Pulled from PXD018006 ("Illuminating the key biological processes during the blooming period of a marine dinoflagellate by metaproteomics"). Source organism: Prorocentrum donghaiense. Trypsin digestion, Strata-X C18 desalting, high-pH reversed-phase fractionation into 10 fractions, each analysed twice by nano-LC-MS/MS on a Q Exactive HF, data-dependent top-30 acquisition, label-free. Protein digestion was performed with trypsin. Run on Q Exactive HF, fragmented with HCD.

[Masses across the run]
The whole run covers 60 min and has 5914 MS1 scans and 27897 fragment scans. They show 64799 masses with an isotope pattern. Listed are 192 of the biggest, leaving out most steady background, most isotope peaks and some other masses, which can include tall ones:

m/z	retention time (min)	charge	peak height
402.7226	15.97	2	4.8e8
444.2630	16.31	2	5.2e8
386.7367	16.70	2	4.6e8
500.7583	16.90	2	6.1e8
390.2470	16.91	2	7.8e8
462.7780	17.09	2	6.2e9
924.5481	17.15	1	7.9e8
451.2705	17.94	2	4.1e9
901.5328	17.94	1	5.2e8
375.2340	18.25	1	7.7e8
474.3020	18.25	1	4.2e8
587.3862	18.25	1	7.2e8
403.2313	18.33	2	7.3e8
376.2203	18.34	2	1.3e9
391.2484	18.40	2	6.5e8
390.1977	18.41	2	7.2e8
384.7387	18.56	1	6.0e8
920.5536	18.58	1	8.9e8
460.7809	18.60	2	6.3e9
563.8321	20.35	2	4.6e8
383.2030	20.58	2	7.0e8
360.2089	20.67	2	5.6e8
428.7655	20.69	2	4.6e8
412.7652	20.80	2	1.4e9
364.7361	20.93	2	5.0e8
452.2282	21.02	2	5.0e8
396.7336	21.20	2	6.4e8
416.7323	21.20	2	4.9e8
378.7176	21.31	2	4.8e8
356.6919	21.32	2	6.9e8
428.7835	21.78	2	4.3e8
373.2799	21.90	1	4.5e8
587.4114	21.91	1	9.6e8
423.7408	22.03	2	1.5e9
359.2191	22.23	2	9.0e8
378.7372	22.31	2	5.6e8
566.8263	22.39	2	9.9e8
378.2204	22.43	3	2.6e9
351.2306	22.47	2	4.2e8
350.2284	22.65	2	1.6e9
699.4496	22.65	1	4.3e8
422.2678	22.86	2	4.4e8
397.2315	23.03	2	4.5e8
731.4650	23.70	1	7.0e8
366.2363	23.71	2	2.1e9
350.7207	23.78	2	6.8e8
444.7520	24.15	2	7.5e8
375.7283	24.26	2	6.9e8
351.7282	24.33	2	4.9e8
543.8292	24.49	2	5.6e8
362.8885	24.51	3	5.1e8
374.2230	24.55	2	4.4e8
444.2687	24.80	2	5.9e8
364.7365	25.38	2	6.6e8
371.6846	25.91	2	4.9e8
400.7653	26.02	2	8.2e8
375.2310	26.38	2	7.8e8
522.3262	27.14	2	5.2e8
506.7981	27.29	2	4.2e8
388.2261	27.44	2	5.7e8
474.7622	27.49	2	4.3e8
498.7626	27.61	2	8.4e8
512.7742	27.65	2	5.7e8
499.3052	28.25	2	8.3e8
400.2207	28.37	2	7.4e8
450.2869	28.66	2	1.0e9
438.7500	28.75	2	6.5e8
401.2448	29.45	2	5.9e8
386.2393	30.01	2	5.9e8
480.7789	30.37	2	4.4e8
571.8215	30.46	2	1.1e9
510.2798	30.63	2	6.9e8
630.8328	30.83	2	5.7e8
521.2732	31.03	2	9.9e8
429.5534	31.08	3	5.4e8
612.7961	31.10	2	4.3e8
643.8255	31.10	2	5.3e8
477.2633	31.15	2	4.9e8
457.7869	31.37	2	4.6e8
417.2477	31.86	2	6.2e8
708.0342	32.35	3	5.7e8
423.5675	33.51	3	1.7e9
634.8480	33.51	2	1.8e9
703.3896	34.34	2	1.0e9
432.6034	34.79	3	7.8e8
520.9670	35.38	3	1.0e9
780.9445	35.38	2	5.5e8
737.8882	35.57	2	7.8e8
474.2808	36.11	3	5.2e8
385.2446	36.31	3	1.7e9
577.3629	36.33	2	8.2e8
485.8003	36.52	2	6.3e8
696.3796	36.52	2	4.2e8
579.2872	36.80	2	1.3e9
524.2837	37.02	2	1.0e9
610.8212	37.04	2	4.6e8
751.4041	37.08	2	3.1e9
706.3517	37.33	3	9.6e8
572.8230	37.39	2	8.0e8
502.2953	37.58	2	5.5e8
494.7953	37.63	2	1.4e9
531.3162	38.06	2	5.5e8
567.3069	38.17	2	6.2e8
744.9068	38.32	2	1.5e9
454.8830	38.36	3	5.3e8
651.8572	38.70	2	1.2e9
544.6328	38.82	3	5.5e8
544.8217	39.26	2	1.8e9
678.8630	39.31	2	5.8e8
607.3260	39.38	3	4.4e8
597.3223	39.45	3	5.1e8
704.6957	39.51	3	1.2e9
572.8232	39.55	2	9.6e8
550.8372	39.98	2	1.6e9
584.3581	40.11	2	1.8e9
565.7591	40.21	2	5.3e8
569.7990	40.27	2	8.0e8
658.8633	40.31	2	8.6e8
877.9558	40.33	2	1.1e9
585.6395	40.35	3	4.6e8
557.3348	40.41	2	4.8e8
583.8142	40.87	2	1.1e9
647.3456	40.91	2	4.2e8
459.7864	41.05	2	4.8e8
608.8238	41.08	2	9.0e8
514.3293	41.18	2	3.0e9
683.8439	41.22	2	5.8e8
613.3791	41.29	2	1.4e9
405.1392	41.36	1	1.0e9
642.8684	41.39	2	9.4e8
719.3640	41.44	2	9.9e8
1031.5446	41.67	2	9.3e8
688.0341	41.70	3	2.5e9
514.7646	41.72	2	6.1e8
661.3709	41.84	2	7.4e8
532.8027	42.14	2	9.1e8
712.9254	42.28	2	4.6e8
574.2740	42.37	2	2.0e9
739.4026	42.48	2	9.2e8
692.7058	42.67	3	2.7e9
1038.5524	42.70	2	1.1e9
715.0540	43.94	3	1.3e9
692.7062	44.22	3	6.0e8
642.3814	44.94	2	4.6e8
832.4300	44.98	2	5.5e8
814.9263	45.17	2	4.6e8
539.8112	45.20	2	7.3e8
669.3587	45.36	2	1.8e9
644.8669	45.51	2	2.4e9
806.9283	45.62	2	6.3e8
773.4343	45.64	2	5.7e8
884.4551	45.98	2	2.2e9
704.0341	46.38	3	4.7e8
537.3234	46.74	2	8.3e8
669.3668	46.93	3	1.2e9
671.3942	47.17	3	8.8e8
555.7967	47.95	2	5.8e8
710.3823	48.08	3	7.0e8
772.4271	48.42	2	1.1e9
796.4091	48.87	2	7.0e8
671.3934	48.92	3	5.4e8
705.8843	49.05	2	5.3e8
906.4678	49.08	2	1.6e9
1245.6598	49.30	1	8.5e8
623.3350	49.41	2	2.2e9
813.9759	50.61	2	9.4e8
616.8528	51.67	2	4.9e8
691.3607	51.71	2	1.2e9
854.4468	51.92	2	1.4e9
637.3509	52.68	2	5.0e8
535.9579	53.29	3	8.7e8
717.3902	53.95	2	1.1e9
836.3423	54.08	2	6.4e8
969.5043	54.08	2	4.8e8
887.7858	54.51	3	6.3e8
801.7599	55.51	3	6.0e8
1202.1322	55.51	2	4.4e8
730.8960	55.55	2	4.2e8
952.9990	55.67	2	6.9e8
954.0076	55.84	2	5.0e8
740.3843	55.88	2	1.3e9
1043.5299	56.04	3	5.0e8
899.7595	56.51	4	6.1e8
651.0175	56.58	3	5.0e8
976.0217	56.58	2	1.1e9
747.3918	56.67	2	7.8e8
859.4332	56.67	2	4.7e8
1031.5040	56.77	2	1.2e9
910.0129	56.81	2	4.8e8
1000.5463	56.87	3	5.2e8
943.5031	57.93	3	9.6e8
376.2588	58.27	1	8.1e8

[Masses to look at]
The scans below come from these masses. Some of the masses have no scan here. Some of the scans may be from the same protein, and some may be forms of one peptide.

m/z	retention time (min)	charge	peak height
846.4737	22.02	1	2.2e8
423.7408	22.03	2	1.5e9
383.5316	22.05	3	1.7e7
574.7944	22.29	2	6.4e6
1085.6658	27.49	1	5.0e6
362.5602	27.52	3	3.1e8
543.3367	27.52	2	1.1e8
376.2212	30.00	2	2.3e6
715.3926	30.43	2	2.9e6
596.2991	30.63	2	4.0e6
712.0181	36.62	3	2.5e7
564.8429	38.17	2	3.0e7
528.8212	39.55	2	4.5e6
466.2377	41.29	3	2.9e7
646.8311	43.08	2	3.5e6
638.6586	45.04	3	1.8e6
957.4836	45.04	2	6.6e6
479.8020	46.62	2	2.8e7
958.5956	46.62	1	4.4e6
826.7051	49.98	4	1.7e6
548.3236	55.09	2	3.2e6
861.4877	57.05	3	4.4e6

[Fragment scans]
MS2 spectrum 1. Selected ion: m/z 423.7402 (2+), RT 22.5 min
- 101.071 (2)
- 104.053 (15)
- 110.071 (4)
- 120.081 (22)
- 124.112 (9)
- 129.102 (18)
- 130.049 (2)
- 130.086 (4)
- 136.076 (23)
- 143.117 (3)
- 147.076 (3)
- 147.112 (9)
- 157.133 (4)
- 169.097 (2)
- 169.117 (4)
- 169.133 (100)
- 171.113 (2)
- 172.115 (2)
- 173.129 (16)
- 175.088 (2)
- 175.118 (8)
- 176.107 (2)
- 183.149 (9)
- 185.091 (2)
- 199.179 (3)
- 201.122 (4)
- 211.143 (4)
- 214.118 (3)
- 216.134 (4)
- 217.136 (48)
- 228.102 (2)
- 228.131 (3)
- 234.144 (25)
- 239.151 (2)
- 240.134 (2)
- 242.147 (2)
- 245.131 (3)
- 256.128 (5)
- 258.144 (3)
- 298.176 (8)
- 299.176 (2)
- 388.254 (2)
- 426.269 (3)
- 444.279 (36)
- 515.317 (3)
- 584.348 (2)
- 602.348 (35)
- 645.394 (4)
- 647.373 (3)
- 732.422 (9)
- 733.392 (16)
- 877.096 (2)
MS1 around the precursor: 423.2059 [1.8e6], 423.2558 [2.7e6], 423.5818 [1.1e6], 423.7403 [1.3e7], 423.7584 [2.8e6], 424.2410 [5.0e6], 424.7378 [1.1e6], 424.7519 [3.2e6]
Matches:
- LMSAPLSK [good, 95%]
From: KOW domain-containing protein (PCOR1329_LOCUS10245, A0ABN9QAJ1, Prorocentrum cordatum)
Annotation:
* 104.053 = immonium M
* 129.102 = y1-H2O+
* 130.086 = y1-NH3+
* 147.112 = y1+
* 216.134 = y2-H2O+
* 217.136 = a2+
* 234.144 = y2+
* 245.131 = b2+
* 256.128 = internal SAP
* 298.176 = internal PLS
* 426.269 = y4-H2O+
* 444.279 = y4+
* 515.317 = y5+
* 602.348 = y6+
* 733.392 = y7+

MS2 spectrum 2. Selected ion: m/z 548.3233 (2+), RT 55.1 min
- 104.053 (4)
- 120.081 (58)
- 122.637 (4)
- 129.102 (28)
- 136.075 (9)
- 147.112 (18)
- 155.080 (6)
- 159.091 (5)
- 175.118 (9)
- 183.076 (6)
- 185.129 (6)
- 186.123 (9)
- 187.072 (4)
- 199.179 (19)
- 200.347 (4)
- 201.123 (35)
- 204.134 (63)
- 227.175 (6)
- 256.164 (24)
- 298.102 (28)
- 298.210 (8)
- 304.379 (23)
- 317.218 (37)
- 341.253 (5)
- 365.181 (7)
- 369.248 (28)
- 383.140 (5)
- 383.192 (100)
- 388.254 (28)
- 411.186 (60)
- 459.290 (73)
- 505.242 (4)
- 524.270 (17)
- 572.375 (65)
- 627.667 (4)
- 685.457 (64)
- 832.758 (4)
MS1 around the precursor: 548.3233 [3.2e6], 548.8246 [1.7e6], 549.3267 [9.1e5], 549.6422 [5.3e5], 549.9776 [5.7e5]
Matches:
- (pyro)-QADILIAALGK [firm, 99%]
From: Methenyltetrahydrofolate cyclohydrolase (PCOR1329_LOCUS54281, A0ABN9V3E1, Prorocentrum cordatum)
Annotation:
* 129.102 = y1-H2O+
* 147.112 = y1+
* 155.080 = a2+
* 183.076 = b2+
* 185.129 = internal IA
* 186.123 = y2-H2O+
* 187.072 = internal AD
* 199.179 = internal IL-CO
* 204.134 = y2+
* 227.175 = internal IL
* 256.164 = internal IAA
* 298.102 = b3+
* 298.210 = internal LIA
* 317.218 = y3+
* 369.248 = internal LIAA
* 383.192 = a4+
* 388.254 = y4+
* 411.186 = b4+
* 459.290 = y5+
* 524.270 = b5+
* 572.375 = y6+
* 685.457 = y7+

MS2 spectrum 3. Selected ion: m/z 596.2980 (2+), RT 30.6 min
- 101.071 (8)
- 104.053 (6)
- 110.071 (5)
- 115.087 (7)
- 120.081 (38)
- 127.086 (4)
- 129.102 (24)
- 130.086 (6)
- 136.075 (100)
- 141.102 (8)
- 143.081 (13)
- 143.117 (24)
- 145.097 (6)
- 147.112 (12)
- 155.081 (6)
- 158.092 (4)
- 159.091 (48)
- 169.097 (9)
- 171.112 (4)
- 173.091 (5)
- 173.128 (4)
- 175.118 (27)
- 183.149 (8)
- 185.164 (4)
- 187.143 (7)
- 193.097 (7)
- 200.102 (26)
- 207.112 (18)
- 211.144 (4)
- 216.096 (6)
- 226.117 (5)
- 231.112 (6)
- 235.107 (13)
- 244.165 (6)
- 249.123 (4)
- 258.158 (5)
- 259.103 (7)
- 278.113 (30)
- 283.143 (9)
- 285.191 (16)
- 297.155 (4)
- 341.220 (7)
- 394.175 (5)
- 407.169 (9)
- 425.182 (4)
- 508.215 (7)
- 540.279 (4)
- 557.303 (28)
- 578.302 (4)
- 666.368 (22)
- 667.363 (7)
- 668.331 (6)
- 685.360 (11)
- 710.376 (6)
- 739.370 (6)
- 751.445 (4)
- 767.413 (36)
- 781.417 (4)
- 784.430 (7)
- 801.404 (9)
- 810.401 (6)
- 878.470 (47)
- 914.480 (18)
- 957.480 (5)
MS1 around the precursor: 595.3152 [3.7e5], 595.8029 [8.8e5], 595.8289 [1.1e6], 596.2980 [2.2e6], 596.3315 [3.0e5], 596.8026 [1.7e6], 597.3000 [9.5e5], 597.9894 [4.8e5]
Matches:
- (carb)-AYFTAPSHVR [speculative, 35%]
From: KOW domain-containing protein (PCOR1329_LOCUS10245, A0ABN9QAJ1, Prorocentrum cordatum), if the peptide is right
Annotation:
* 110.071 = immonium H
* 120.081 = immonium F
* 136.075 = immonium Y
* 158.092 = y1-NH3+
* 175.118 = y1+
* 278.113 = b2+
* 407.169 = b3-H2O+
* 425.182 = b3+
* 508.215 = b4-H2O+
* 578.302 = y5-NH3+
* 666.368 = y6+
* 767.413 = y7+
* 914.480 = y8+

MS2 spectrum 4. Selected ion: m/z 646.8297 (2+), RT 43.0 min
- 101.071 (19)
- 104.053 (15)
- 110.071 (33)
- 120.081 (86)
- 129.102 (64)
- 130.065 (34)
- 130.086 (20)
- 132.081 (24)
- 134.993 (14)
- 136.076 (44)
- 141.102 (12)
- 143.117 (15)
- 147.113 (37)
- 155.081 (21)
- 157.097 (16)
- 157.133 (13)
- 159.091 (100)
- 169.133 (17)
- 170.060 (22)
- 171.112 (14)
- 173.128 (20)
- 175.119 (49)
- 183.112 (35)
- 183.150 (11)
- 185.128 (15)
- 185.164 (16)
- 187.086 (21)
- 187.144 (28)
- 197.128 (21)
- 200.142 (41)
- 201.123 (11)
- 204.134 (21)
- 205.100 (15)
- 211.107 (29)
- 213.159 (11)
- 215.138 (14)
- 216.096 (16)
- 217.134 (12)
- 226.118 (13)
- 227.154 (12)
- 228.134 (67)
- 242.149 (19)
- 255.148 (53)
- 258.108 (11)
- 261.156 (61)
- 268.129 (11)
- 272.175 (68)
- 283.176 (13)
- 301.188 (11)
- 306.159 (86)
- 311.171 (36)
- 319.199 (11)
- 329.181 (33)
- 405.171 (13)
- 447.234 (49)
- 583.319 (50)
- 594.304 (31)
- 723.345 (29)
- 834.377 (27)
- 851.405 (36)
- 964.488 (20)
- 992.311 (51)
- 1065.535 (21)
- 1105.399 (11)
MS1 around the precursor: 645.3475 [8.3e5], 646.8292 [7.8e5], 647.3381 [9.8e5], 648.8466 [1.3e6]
Matches:
- LNTLQEFWGGK [good, 90%]
From: Uncharacterized protein (PCOR1329_LOCUS34843, A0ABN9T2R6, Prorocentrum cordatum)
Annotation:
* 101.071 = immonium Q
* 120.081 = immonium F
* 129.102 = y1-H2O+
* 130.086 = y1-NH3+
* 147.113 = y1+
* 159.091 = immonium W
* 187.144 = internal TL-CO
* 197.128 = internal TL-H2O
* 200.142 = a2+
* 204.134 = y2+
* 211.107 = b2-NH3+
* 215.138 = internal TL
* 216.096 = internal NT
* 228.134 = b2+
* 242.149 = internal LQ
* 258.108 = internal QE
* 261.156 = y3+
* 301.188 = a3+
* 311.171 = b3-H2O+
* 329.181 = b3+
* 447.234 = y4+
* 594.304 = y5+
* 723.345 = y6+
* 834.377 = y7-NH3+
* 851.405 = y7+
* 964.488 = y8+
* 1065.535 = y9+

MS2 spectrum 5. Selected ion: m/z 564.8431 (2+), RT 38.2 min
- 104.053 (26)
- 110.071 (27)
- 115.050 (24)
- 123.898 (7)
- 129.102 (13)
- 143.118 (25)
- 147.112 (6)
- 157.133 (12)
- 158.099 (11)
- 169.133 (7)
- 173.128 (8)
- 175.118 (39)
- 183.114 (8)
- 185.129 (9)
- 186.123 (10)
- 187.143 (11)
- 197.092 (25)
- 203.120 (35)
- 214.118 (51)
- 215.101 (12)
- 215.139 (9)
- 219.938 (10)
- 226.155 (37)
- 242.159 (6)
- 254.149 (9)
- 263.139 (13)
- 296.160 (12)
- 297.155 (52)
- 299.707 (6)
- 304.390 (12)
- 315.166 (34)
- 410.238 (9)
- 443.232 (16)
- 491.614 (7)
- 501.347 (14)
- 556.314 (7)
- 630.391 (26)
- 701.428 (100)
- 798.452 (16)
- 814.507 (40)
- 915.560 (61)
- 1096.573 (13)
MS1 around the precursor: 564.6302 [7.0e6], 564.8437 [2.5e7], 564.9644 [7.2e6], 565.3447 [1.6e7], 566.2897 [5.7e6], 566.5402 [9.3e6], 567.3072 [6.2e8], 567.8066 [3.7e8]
Matches:
- (carb)-AVTLAEVVKR [good, 85%]
From: DNA/RNA-binding protein Alba-like domain-containing protein (PCOR1329_LOCUS14942, A0ABN9QU43, Prorocentrum cordatum)
Annotation:
* 115.050 = b1+
* 157.133 = internal LA-CO
* 175.118 = y1+
* 185.129 = internal LA
* 186.123 = a2+
* 187.143 = internal TL-CO
* 214.118 = b2+
* 215.139 = internal TL
* 297.155 = b3-H2O+
* 315.166 = b3+
* 410.238 = b4-H2O+
* 501.347 = y4+
* 630.391 = y5+
* 701.428 = y6+
* 814.507 = y7+
* 915.560 = y8+

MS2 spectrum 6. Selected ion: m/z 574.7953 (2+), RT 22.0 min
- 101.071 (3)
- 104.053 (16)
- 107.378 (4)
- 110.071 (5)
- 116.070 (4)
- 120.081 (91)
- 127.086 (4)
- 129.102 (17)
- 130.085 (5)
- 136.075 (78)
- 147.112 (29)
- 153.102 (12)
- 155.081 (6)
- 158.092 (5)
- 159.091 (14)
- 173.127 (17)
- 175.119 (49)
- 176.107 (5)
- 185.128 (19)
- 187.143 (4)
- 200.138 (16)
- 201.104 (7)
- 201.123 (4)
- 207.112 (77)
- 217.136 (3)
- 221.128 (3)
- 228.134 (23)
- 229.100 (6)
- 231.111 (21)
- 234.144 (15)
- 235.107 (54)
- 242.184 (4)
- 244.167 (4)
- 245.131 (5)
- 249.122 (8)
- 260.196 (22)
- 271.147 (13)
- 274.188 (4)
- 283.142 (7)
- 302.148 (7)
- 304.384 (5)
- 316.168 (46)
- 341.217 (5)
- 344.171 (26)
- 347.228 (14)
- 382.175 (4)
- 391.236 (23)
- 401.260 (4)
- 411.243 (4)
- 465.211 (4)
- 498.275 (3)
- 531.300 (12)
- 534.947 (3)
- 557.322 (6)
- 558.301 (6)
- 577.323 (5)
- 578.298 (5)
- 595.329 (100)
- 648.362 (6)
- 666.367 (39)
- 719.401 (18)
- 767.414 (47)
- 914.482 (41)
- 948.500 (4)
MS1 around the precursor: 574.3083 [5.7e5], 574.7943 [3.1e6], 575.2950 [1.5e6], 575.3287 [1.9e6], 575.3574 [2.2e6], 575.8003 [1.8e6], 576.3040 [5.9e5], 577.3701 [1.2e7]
Matches:
- AYFTAPSHVR [firm, 99%]
From: KOW domain-containing protein (PCOR1329_LOCUS10245, A0ABN9QAJ1, Prorocentrum cordatum)
Annotation:
* 110.071 = immonium H
* 120.081 = immonium F
* 136.075 = immonium Y
* 158.092 = y1-NH3+
* 175.119 = y1+
* 207.112 = a2+
* 221.128 = internal FT-CO
* 231.111 = internal FT-H2O
* 235.107 = b2+
* 249.122 = internal FT
* 274.188 = y2+
* 382.175 = b3+
* 411.243 = y3+
* 465.211 = b4-H2O+
* 498.275 = y4+
* 577.323 = y5-H2O+
* 578.298 = y5-NH3+
* 595.329 = y5+
* 648.362 = y6-H2O+
* 666.367 = y6+
* 767.414 = y7+
* 914.482 = y8+

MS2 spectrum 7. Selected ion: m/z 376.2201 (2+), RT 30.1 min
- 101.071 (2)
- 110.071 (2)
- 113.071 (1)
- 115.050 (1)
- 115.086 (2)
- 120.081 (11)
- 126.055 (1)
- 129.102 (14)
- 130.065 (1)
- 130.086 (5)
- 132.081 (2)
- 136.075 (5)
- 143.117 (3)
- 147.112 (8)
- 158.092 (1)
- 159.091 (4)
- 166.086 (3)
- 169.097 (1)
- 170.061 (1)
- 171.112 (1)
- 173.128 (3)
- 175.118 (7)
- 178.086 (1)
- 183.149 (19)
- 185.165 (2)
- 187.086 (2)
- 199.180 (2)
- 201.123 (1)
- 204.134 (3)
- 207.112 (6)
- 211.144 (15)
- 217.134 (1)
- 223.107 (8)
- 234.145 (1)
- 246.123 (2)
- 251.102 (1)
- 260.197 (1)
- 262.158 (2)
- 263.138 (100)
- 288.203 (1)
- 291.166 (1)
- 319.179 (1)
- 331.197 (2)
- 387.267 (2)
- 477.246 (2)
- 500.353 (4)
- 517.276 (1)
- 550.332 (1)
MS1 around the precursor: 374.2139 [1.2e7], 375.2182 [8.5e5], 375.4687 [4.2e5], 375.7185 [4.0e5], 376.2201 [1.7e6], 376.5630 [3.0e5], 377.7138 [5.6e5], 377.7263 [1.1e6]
Matches: not identified

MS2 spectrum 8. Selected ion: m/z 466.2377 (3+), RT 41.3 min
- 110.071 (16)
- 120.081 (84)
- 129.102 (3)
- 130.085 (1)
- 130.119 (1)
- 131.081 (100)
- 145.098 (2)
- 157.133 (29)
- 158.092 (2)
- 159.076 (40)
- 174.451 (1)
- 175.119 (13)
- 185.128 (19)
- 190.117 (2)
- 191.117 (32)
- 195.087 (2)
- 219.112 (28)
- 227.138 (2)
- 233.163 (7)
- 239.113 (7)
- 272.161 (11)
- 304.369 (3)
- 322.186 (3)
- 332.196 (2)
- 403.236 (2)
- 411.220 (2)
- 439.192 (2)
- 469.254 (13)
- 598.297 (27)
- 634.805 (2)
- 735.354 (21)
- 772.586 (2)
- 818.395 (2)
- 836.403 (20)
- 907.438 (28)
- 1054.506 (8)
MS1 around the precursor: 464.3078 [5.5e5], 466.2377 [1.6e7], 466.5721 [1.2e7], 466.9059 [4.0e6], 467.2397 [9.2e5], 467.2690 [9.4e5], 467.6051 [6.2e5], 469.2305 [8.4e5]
Matches:
- SALAFATHEFFR [firm, 99%]
From: Aminoacyl-transfer RNA synthetases class-II family profile domain-containing protein (PCOR1329_LOCUS22849, A0ABN9RX05, Prorocentrum cordatum)
Annotation:
* 110.071 = immonium H
* 120.081 = immonium F
* 131.081 = a2+
* 157.133 = internal AL-CO
* 158.092 = y1-NH3+
* 159.076 = b2+
* 175.119 = y1+
* 185.128 = internal AL
* 191.117 = internal AF-CO
* 219.112 = internal AF
* 239.113 = internal TH
* 272.161 = b3+
* 322.186 = y2+
* 332.196 = internal LAF
* 403.236 = internal ALAF
* 439.192 = internal ATHE
* 469.254 = y3+
* 598.297 = y4+
* 735.354 = y5+
* 818.395 = y6-H2O+
* 836.403 = y6+
* 907.438 = y7+
* 1054.506 = y8+

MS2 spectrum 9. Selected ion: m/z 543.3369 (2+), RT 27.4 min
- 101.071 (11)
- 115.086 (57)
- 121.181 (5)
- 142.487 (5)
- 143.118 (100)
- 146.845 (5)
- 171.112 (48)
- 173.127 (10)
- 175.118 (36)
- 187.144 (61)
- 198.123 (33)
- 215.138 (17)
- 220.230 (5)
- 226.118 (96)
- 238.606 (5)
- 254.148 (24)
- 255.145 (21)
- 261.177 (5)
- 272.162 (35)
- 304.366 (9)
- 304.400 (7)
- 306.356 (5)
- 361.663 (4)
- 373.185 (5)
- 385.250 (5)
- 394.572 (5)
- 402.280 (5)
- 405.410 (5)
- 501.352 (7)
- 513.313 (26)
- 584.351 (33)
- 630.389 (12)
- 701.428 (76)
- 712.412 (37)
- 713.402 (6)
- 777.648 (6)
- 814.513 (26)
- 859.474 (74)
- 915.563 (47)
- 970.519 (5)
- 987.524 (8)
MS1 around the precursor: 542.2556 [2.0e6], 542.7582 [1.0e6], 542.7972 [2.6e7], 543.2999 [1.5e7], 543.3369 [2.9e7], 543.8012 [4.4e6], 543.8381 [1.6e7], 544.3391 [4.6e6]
Compared with scan 5, this peptide measures about 43.01 Da lighter. Recurring here: that scan's y1+, y4+, y5+, y6+, y7+ and y8+.
Matches:
- AVTLAEVVKR [firm, 99%]
From: DNA/RNA-binding protein Alba-like domain-containing protein (PCOR1329_LOCUS14942, A0ABN9QU43, Prorocentrum cordatum)
Annotation:
* 143.118 = a2+
* 171.112 = b2+
* 175.118 = y1+
* 187.144 = internal TL-CO
* 215.138 = internal TL
* 254.148 = b3-H2O+
* 272.162 = b3+
* 385.250 = b4+
* 402.280 = y3+
* 501.352 = y4+
* 630.389 = y5+
* 701.428 = y6+
* 814.513 = y7+
* 915.563 = y8+

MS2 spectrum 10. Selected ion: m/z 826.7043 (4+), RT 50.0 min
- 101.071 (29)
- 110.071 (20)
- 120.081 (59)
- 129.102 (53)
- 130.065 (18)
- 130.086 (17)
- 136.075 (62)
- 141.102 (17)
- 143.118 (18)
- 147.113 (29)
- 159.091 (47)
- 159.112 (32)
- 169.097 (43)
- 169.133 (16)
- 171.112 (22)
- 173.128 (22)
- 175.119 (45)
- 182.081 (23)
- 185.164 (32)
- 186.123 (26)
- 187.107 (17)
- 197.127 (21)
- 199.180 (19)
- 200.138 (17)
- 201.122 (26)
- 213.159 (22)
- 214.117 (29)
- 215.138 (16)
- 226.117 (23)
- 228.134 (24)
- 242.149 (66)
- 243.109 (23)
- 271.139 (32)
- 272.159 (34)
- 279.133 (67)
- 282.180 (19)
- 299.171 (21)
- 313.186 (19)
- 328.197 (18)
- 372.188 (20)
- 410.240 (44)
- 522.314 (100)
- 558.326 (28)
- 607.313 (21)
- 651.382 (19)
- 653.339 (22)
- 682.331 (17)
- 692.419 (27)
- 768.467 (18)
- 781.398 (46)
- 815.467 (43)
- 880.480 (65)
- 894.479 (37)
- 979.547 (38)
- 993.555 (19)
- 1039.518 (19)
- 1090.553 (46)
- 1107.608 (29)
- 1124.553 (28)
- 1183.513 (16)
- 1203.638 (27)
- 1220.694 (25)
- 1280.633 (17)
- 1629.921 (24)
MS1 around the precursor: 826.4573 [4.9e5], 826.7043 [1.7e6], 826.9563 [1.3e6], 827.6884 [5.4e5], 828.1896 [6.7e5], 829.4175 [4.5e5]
Matches:
- LQVEHPVTEGITGVNVPALQLQVGMGIPLHR selected as M+1 [fair, 70%]
- LQVEHPVTEGITGVN(deam)VPALQLQVGMGIPLHR [speculative, 20%]
From: Acetyl-CoA carboxylase (PCOR1329_LOCUS72362, A0ABN9X0Q4, Prorocentrum cordatum)
Annotation for the first candidate:
* 101.071 = immonium Q
* 110.071 = immonium H
* 175.119 = y1+
* 242.149 = b2+
* 271.139 = internal GVN
* 272.159 = internal GIT
* 282.180 = internal PAL
* 313.186 = internal VNV
* 372.188 = internal TGVN
* 410.240 = internal VNVP
* 522.314 = y4+
* 607.313 = b5+
* 651.382 = internal PALQLQ
* 692.419 = y6+
* 815.467 = y15++
* 880.480 = y8+
* 979.547 = y9+
* 1090.553 = b10+
* 1107.608 = y10+
* 1203.638 = b11+
* 1220.694 = y11+
* 1629.921 = y15+

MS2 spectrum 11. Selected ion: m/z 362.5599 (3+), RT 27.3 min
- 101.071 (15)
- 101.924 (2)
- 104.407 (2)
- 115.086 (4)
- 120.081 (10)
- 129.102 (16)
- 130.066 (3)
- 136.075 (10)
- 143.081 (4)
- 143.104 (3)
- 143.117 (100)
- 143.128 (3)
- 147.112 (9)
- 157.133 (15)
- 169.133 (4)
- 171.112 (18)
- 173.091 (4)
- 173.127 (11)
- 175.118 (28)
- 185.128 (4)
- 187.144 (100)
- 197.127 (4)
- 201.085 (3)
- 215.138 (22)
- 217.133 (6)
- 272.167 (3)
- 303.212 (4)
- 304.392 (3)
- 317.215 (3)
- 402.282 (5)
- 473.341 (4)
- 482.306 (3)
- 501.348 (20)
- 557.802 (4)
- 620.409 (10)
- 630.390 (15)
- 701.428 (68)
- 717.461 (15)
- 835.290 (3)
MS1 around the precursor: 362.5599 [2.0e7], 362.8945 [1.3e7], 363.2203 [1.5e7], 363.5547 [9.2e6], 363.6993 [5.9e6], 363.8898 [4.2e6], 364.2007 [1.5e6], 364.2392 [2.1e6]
Same neutral mass as scan 9, in a different charge state and at about the same time. Shared peaks include that scan's b2+, y1+, y3+, y4+, y5+ and y6+.
Matches:
- AVTLAEVVKR [firm, 99%]
From: DNA/RNA-binding protein Alba-like domain-containing protein (PCOR1329_LOCUS14942, A0ABN9QU43, Prorocentrum cordatum)
Annotation:
* 143.117 = a2+
* 157.133 = internal LA-CO
* 171.112 = b2+
* 173.091 = internal AE-CO
* 175.118 = y1+
* 185.128 = internal LA
* 187.144 = internal TL-CO
* 197.127 = internal TL-H2O
* 201.085 = internal AE
* 215.138 = internal TL
* 303.212 = y2+
* 402.282 = y3+
* 501.348 = y4+
* 630.390 = y5+
* 701.428 = y6+

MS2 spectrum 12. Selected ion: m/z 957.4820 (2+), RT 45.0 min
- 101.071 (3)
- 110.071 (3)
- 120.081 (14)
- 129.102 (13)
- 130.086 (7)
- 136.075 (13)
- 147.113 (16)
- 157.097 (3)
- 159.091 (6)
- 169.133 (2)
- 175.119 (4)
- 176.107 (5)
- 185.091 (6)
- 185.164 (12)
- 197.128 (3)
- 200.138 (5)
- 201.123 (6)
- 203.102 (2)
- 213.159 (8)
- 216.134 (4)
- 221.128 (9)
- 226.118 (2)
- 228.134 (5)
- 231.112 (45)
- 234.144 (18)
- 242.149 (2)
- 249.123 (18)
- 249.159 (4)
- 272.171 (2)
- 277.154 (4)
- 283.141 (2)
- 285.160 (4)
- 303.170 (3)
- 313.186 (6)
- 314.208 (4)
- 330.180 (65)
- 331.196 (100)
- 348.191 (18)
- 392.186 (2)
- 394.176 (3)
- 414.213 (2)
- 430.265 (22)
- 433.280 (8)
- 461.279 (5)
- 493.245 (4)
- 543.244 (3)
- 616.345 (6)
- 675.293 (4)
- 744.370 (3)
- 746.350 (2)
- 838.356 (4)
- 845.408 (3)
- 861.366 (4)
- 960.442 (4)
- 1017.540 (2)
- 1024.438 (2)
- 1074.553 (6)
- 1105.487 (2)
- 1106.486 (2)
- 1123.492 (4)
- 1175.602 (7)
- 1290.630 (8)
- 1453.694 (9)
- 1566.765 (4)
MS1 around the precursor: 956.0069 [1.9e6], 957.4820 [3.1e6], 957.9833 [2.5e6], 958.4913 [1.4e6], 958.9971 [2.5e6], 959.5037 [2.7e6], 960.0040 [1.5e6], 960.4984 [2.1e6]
Matches:
- FTVIYDTGSSNLWVPSK [firm, 99%]
From: Peptidase A1 domain-containing protein (PCOR1329_LOCUS58432, A0ABN9VJ60, Prorocentrum cordatum)
Annotation:
* 120.081 = immonium F
* 129.102 = y1-H2O+
* 130.086 = y1-NH3+
* 136.075 = immonium Y
* 147.113 = y1+
* 157.097 = internal PS-CO
* 159.091 = immonium W
* 169.133 = internal VP-CO
* 185.091 = internal PS
* 185.164 = internal VI-CO
* 197.128 = internal VP
* 200.138 = internal NL-CO
* 201.123 = internal TV
* 213.159 = internal VI
* 216.134 = y2-H2O+
* 221.128 = a2+
* 228.134 = internal NL
* 231.112 = b2-H2O+
* 234.144 = y2+
* 249.123 = b2+
* 249.159 = internal IY-CO
* 277.154 = internal IY
* 313.186 = y3-H2O+
* 314.208 = internal TVI
* 330.180 = b3-H2O+
* 331.196 = y3+
* 348.191 = b3+
* 414.213 = internal NLW
* 430.265 = y4+
* 433.280 = a4+
* 461.279 = b4+
* 616.345 = y5+
* 1017.540 = y9+
* 1074.553 = y10+
* 1175.602 = y11+
* 1290.630 = y12+
* 1453.694 = y13+
* 1566.765 = y14+

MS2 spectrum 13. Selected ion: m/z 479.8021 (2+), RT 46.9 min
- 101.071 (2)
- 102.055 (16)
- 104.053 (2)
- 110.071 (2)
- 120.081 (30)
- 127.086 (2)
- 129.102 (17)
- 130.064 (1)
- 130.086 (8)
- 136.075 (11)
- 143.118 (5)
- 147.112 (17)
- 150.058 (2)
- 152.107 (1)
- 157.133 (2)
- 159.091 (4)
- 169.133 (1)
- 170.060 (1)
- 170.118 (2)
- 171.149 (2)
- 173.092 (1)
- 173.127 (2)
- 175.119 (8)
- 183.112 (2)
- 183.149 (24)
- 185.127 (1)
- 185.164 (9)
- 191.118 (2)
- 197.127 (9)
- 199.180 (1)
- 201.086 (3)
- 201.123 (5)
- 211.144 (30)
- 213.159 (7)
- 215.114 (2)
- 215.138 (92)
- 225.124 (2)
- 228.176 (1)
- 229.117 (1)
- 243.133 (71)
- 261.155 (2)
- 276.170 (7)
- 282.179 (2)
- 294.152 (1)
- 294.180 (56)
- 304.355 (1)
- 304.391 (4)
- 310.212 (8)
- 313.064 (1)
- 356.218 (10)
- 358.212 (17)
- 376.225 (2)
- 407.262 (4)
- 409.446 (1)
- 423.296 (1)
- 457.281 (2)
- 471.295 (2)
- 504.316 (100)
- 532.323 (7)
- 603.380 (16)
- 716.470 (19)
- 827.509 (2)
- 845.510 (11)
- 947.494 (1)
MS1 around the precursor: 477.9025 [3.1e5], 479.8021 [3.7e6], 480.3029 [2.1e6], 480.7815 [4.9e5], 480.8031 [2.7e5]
Matches:
- LELVPIFK [firm, 99%]
From: PS II complex 12 kDa extrinsic protein (PCOR1329_LOCUS74589, A0ABN9X938, Prorocentrum cordatum)
Annotation:
* 102.055 = immonium E
* 120.081 = immonium F
* 129.102 = y1-H2O+
* 130.086 = y1-NH3+
* 147.112 = y1+
* 169.133 = internal VP-CO
* 183.149 = internal PI-CO
* 185.164 = internal LV-CO
* 197.127 = internal VP
* 211.144 = internal PI
* 213.159 = internal LV
* 215.138 = a2+
* 225.124 = b2-H2O+
* 243.133 = b2+
* 276.170 = y2-H2O+
* 294.180 = y2+
* 310.212 = internal LVP
* 356.218 = b3+
* 358.212 = internal PIF
* 407.262 = y3+
* 423.296 = internal LVPI
* 457.281 = internal VPIF
* 504.316 = y4+
* 603.380 = y5+
* 716.470 = y6+
* 845.510 = y7+

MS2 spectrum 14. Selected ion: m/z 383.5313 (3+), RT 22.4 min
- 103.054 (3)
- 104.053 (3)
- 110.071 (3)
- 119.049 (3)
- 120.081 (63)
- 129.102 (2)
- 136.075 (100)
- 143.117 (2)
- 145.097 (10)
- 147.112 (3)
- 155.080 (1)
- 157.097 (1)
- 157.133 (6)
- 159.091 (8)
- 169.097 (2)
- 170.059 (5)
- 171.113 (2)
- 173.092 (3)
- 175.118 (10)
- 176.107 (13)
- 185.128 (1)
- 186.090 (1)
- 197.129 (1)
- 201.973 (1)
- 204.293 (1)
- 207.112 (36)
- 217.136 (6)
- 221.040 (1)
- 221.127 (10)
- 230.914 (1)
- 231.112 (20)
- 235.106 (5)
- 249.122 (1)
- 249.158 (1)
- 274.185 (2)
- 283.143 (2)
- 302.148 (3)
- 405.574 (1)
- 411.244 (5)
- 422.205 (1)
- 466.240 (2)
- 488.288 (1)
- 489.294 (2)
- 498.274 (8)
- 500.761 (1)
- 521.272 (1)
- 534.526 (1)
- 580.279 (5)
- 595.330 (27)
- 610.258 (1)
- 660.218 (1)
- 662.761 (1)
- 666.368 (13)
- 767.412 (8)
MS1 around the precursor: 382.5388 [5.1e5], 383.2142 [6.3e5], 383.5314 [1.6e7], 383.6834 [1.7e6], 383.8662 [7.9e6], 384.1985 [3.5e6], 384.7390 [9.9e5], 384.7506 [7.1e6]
The same neutral mass as scan 6, in a different charge state and at about the same time. Recurring here: that scan's b2+, y1+, y2+, y3+, y4+, y5+, y6+ and y7+.
Matches:
- AYFTAPSHVR [firm, 99%]
From: KOW domain-containing protein (PCOR1329_LOCUS10245, A0ABN9QAJ1, Prorocentrum cordatum)
Annotation:
* 110.071 = immonium H
* 120.081 = immonium F
* 136.075 = immonium Y
* 145.097 = internal TA-CO
* 155.080 = internal TA-H2O
* 169.097 = internal AP
* 173.092 = internal TA
* 175.118 = y1+
* 207.112 = a2+
* 221.127 = internal FT-CO
* 231.112 = internal FT-H2O
* 235.106 = b2+
* 249.122 = internal FT
* 274.185 = y2+
* 411.244 = y3+
* 498.274 = y4+
* 595.330 = y5+
* 666.368 = y6+
* 767.412 = y7+

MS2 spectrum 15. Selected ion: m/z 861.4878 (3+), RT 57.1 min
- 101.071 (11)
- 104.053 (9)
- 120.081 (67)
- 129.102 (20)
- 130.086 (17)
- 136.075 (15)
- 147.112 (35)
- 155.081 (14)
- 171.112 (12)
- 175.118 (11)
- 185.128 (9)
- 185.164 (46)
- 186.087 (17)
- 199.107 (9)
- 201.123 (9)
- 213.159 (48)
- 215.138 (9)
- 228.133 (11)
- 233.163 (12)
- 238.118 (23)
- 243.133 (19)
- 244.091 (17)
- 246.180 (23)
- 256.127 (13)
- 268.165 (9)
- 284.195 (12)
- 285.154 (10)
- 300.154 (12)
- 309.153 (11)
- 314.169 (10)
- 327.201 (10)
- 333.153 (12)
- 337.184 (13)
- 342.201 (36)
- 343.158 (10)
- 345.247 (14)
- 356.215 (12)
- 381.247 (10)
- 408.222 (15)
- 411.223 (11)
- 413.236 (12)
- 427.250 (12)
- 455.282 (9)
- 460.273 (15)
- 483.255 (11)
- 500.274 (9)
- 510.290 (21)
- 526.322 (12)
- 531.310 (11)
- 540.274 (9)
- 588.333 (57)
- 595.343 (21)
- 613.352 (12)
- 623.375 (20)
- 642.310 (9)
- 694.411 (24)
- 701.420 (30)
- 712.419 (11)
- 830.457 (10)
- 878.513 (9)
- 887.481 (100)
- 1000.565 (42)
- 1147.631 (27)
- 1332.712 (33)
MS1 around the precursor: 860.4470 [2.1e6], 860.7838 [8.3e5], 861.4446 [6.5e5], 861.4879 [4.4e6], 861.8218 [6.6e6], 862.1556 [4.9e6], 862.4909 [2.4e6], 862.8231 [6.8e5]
Matches:
- VLELASVLAGPTVGQFLGELGADVVK [firm, 99%]
From: Formyl-CoA transferase (PCOR1329_LOCUS82748, A0ABN9Y5N3, Prorocentrum cordatum)
Annotation:
* 101.071 = immonium Q
* 120.081 = immonium F
* 129.102 = y1-H2O+
* 130.086 = y1-NH3+
* 147.112 = y1+
* 155.081 = internal GP
* 171.112 = internal LG
* 185.128 = internal LA
* 185.164 = a2+
* 186.087 = internal GQ
* 199.107 = internal PT
* 201.123 = internal TV
* 213.159 = b2+
* 215.138 = internal LE-CO
* 238.118 = internal GPT-H2O
* 243.133 = internal LE
* 244.091 = internal GAD
* 246.180 = y2+
* 256.127 = internal GPT
* 284.195 = internal VLA
* 285.154 = internal VGQ
* 300.154 = internal LGE
* 314.169 = internal ELA
* 333.153 = internal GQF
* 342.201 = b3+
* 343.158 = internal GADV
* 345.247 = y3+
* 356.215 = internal LEL
* 413.236 = internal LGEL
* 427.250 = internal LELA
* 455.282 = b4+
* 460.273 = y4+
* 483.255 = internal PTVGQ
* 526.322 = b5+
* 531.310 = y5+
* 588.333 = y6+
* 595.343 = b6-H2O+
* 613.352 = b6+
* 694.411 = b7-H2O+
* 701.420 = y7+
* 712.419 = b7+
* 830.457 = y8+
* 887.481 = y9+
* 1000.565 = y10+
* 1147.631 = y11+
* 1332.712 = y13+

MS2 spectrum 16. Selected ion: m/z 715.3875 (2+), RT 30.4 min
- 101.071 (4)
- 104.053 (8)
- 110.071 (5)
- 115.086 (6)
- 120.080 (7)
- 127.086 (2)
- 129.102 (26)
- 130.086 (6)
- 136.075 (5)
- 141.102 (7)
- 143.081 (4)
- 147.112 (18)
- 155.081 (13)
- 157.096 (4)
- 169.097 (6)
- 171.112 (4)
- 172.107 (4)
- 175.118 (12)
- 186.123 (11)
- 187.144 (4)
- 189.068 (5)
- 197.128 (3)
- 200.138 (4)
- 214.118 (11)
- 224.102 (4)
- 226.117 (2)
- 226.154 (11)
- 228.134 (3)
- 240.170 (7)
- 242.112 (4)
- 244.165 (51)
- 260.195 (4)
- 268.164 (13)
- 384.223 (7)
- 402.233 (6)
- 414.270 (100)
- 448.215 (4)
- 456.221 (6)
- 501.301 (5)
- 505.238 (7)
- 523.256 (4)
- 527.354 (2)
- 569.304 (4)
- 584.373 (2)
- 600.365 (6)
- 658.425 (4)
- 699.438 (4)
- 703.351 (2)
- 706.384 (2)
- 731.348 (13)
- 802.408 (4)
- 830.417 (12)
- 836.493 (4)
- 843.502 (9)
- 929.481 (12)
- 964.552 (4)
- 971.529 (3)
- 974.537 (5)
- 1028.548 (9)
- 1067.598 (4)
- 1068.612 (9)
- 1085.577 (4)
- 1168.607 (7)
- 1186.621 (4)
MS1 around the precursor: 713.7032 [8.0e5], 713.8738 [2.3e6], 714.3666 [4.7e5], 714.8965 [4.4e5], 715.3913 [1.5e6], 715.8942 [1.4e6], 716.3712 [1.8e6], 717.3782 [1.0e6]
Matches:
- (pyro)-QLGPSGAHVVVGTPK [good, 90%]
From: Helicase ATP-binding domain-containing protein (PCOR1329_LOCUS60908, A0ABN9VWY3, Prorocentrum cordatum)
Annotation:
* 101.071 = immonium Q
* 110.071 = immonium H
* 129.102 = y1-H2O+
* 130.086 = y1-NH3+
* 147.112 = y1+
* 197.128 = a2+
* 224.102 = internal GPS-H2O
* 226.154 = y2-H2O+
* 242.112 = internal GPS
* 244.165 = y2+
* 268.164 = internal LGP
* 384.223 = y4-H2O+
* 402.233 = y4+
* 448.215 = b5-H2O+
* 501.301 = y5+
* 505.238 = b6-H2O+
* 600.365 = y6+
* 699.438 = y7+
* 703.351 = a8+
* 706.384 = parent-H2O++
* 731.348 = b8+
* 830.417 = b9+
* 836.493 = y8+
* 929.481 = b10+
* 964.552 = y10+
* 1028.548 = b11+
* 1085.577 = b12+
* 1168.607 = b13-H2O+
* 1186.621 = b13+

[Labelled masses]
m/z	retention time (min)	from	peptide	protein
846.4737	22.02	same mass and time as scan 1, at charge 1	LMSAPLSK	KOW domain-containing protein (A0ABN9QAJ1)
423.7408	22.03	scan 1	LMSAPLSK	KOW domain-containing protein (A0ABN9QAJ1)
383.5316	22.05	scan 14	AYFTAPSHVR	KOW domain-containing protein (A0ABN9QAJ1)
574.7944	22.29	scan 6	AYFTAPSHVR	KOW domain-containing protein (A0ABN9QAJ1)
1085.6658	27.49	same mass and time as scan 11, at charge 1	AVTLAEVVKR	DNA/RNA-binding protein Alba-like domain-containing protein (A0ABN9QU43)
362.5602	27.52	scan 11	AVTLAEVVKR	DNA/RNA-binding protein Alba-like domain-containing protein (A0ABN9QU43)
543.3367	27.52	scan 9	AVTLAEVVKR	DNA/RNA-binding protein Alba-like domain-containing protein (A0ABN9QU43)
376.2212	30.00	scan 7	no label	-
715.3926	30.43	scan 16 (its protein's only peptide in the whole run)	(pyro)-QLGPSGAHVVVGTPK	Helicase ATP-binding domain-containing protein (A0ABN9VWY3) (rests on one peptide)
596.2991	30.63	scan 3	(carb)-AYFTAPSHVR (only a guess)	KOW domain-containing protein (A0ABN9QAJ1), if the peptide is right
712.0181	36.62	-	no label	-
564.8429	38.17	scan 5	(carb)-AVTLAEVVKR	DNA/RNA-binding protein Alba-like domain-containing protein (A0ABN9QU43)
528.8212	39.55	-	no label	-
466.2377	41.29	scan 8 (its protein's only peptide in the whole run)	SALAFATHEFFR	Aminoacyl-transfer RNA synthetases class-II family profile domain-containing protein (A0ABN9RX05) (rests on one peptide)
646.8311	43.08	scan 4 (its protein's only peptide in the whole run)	LNTLQEFWGGK	Uncharacterized protein (A0ABN9T2R6) (rests on one peptide)
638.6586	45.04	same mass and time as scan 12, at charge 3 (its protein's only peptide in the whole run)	FTVIYDTGSSNLWVPSK	Peptidase A1 domain-containing protein (A0ABN9VJ60) (rests on one peptide)
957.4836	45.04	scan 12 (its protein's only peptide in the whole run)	FTVIYDTGSSNLWVPSK	Peptidase A1 domain-containing protein (A0ABN9VJ60) (rests on one peptide)
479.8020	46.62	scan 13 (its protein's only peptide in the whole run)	LELVPIFK	PS II complex 12 kDa extrinsic protein (A0ABN9X938) (rests on one peptide)
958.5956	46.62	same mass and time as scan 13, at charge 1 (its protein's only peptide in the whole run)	LELVPIFK	PS II complex 12 kDa extrinsic protein (A0ABN9X938) (rests on one peptide)
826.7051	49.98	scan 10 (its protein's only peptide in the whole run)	LQVEHPVTEGITGVNVPALQLQVGMGIPLHR selected as M+1 (uncertain)	Acetyl-CoA carboxylase (A0ABN9X0Q4) (rests on one peptide)
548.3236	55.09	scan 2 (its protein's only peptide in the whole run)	(pyro)-QADILIAALGK	Methenyltetrahydrofolate cyclohydrolase (A0ABN9V3E1) (rests on one peptide)
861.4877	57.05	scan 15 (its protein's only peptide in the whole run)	VLELASVLAGPTVGQFLGELGADVVK	Formyl-CoA transferase (A0ABN9Y5N3) (rests on one peptide)

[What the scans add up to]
- Scans 1, 6 and 14: 2 peptides of KOW domain-containing protein (PCOR1329_LOCUS10245, A0ABN9QAJ1, Prorocentrum cordatum). These scans cover residues 321-330 and 333-340 of its 442 residues. Scan 3 may belong here too.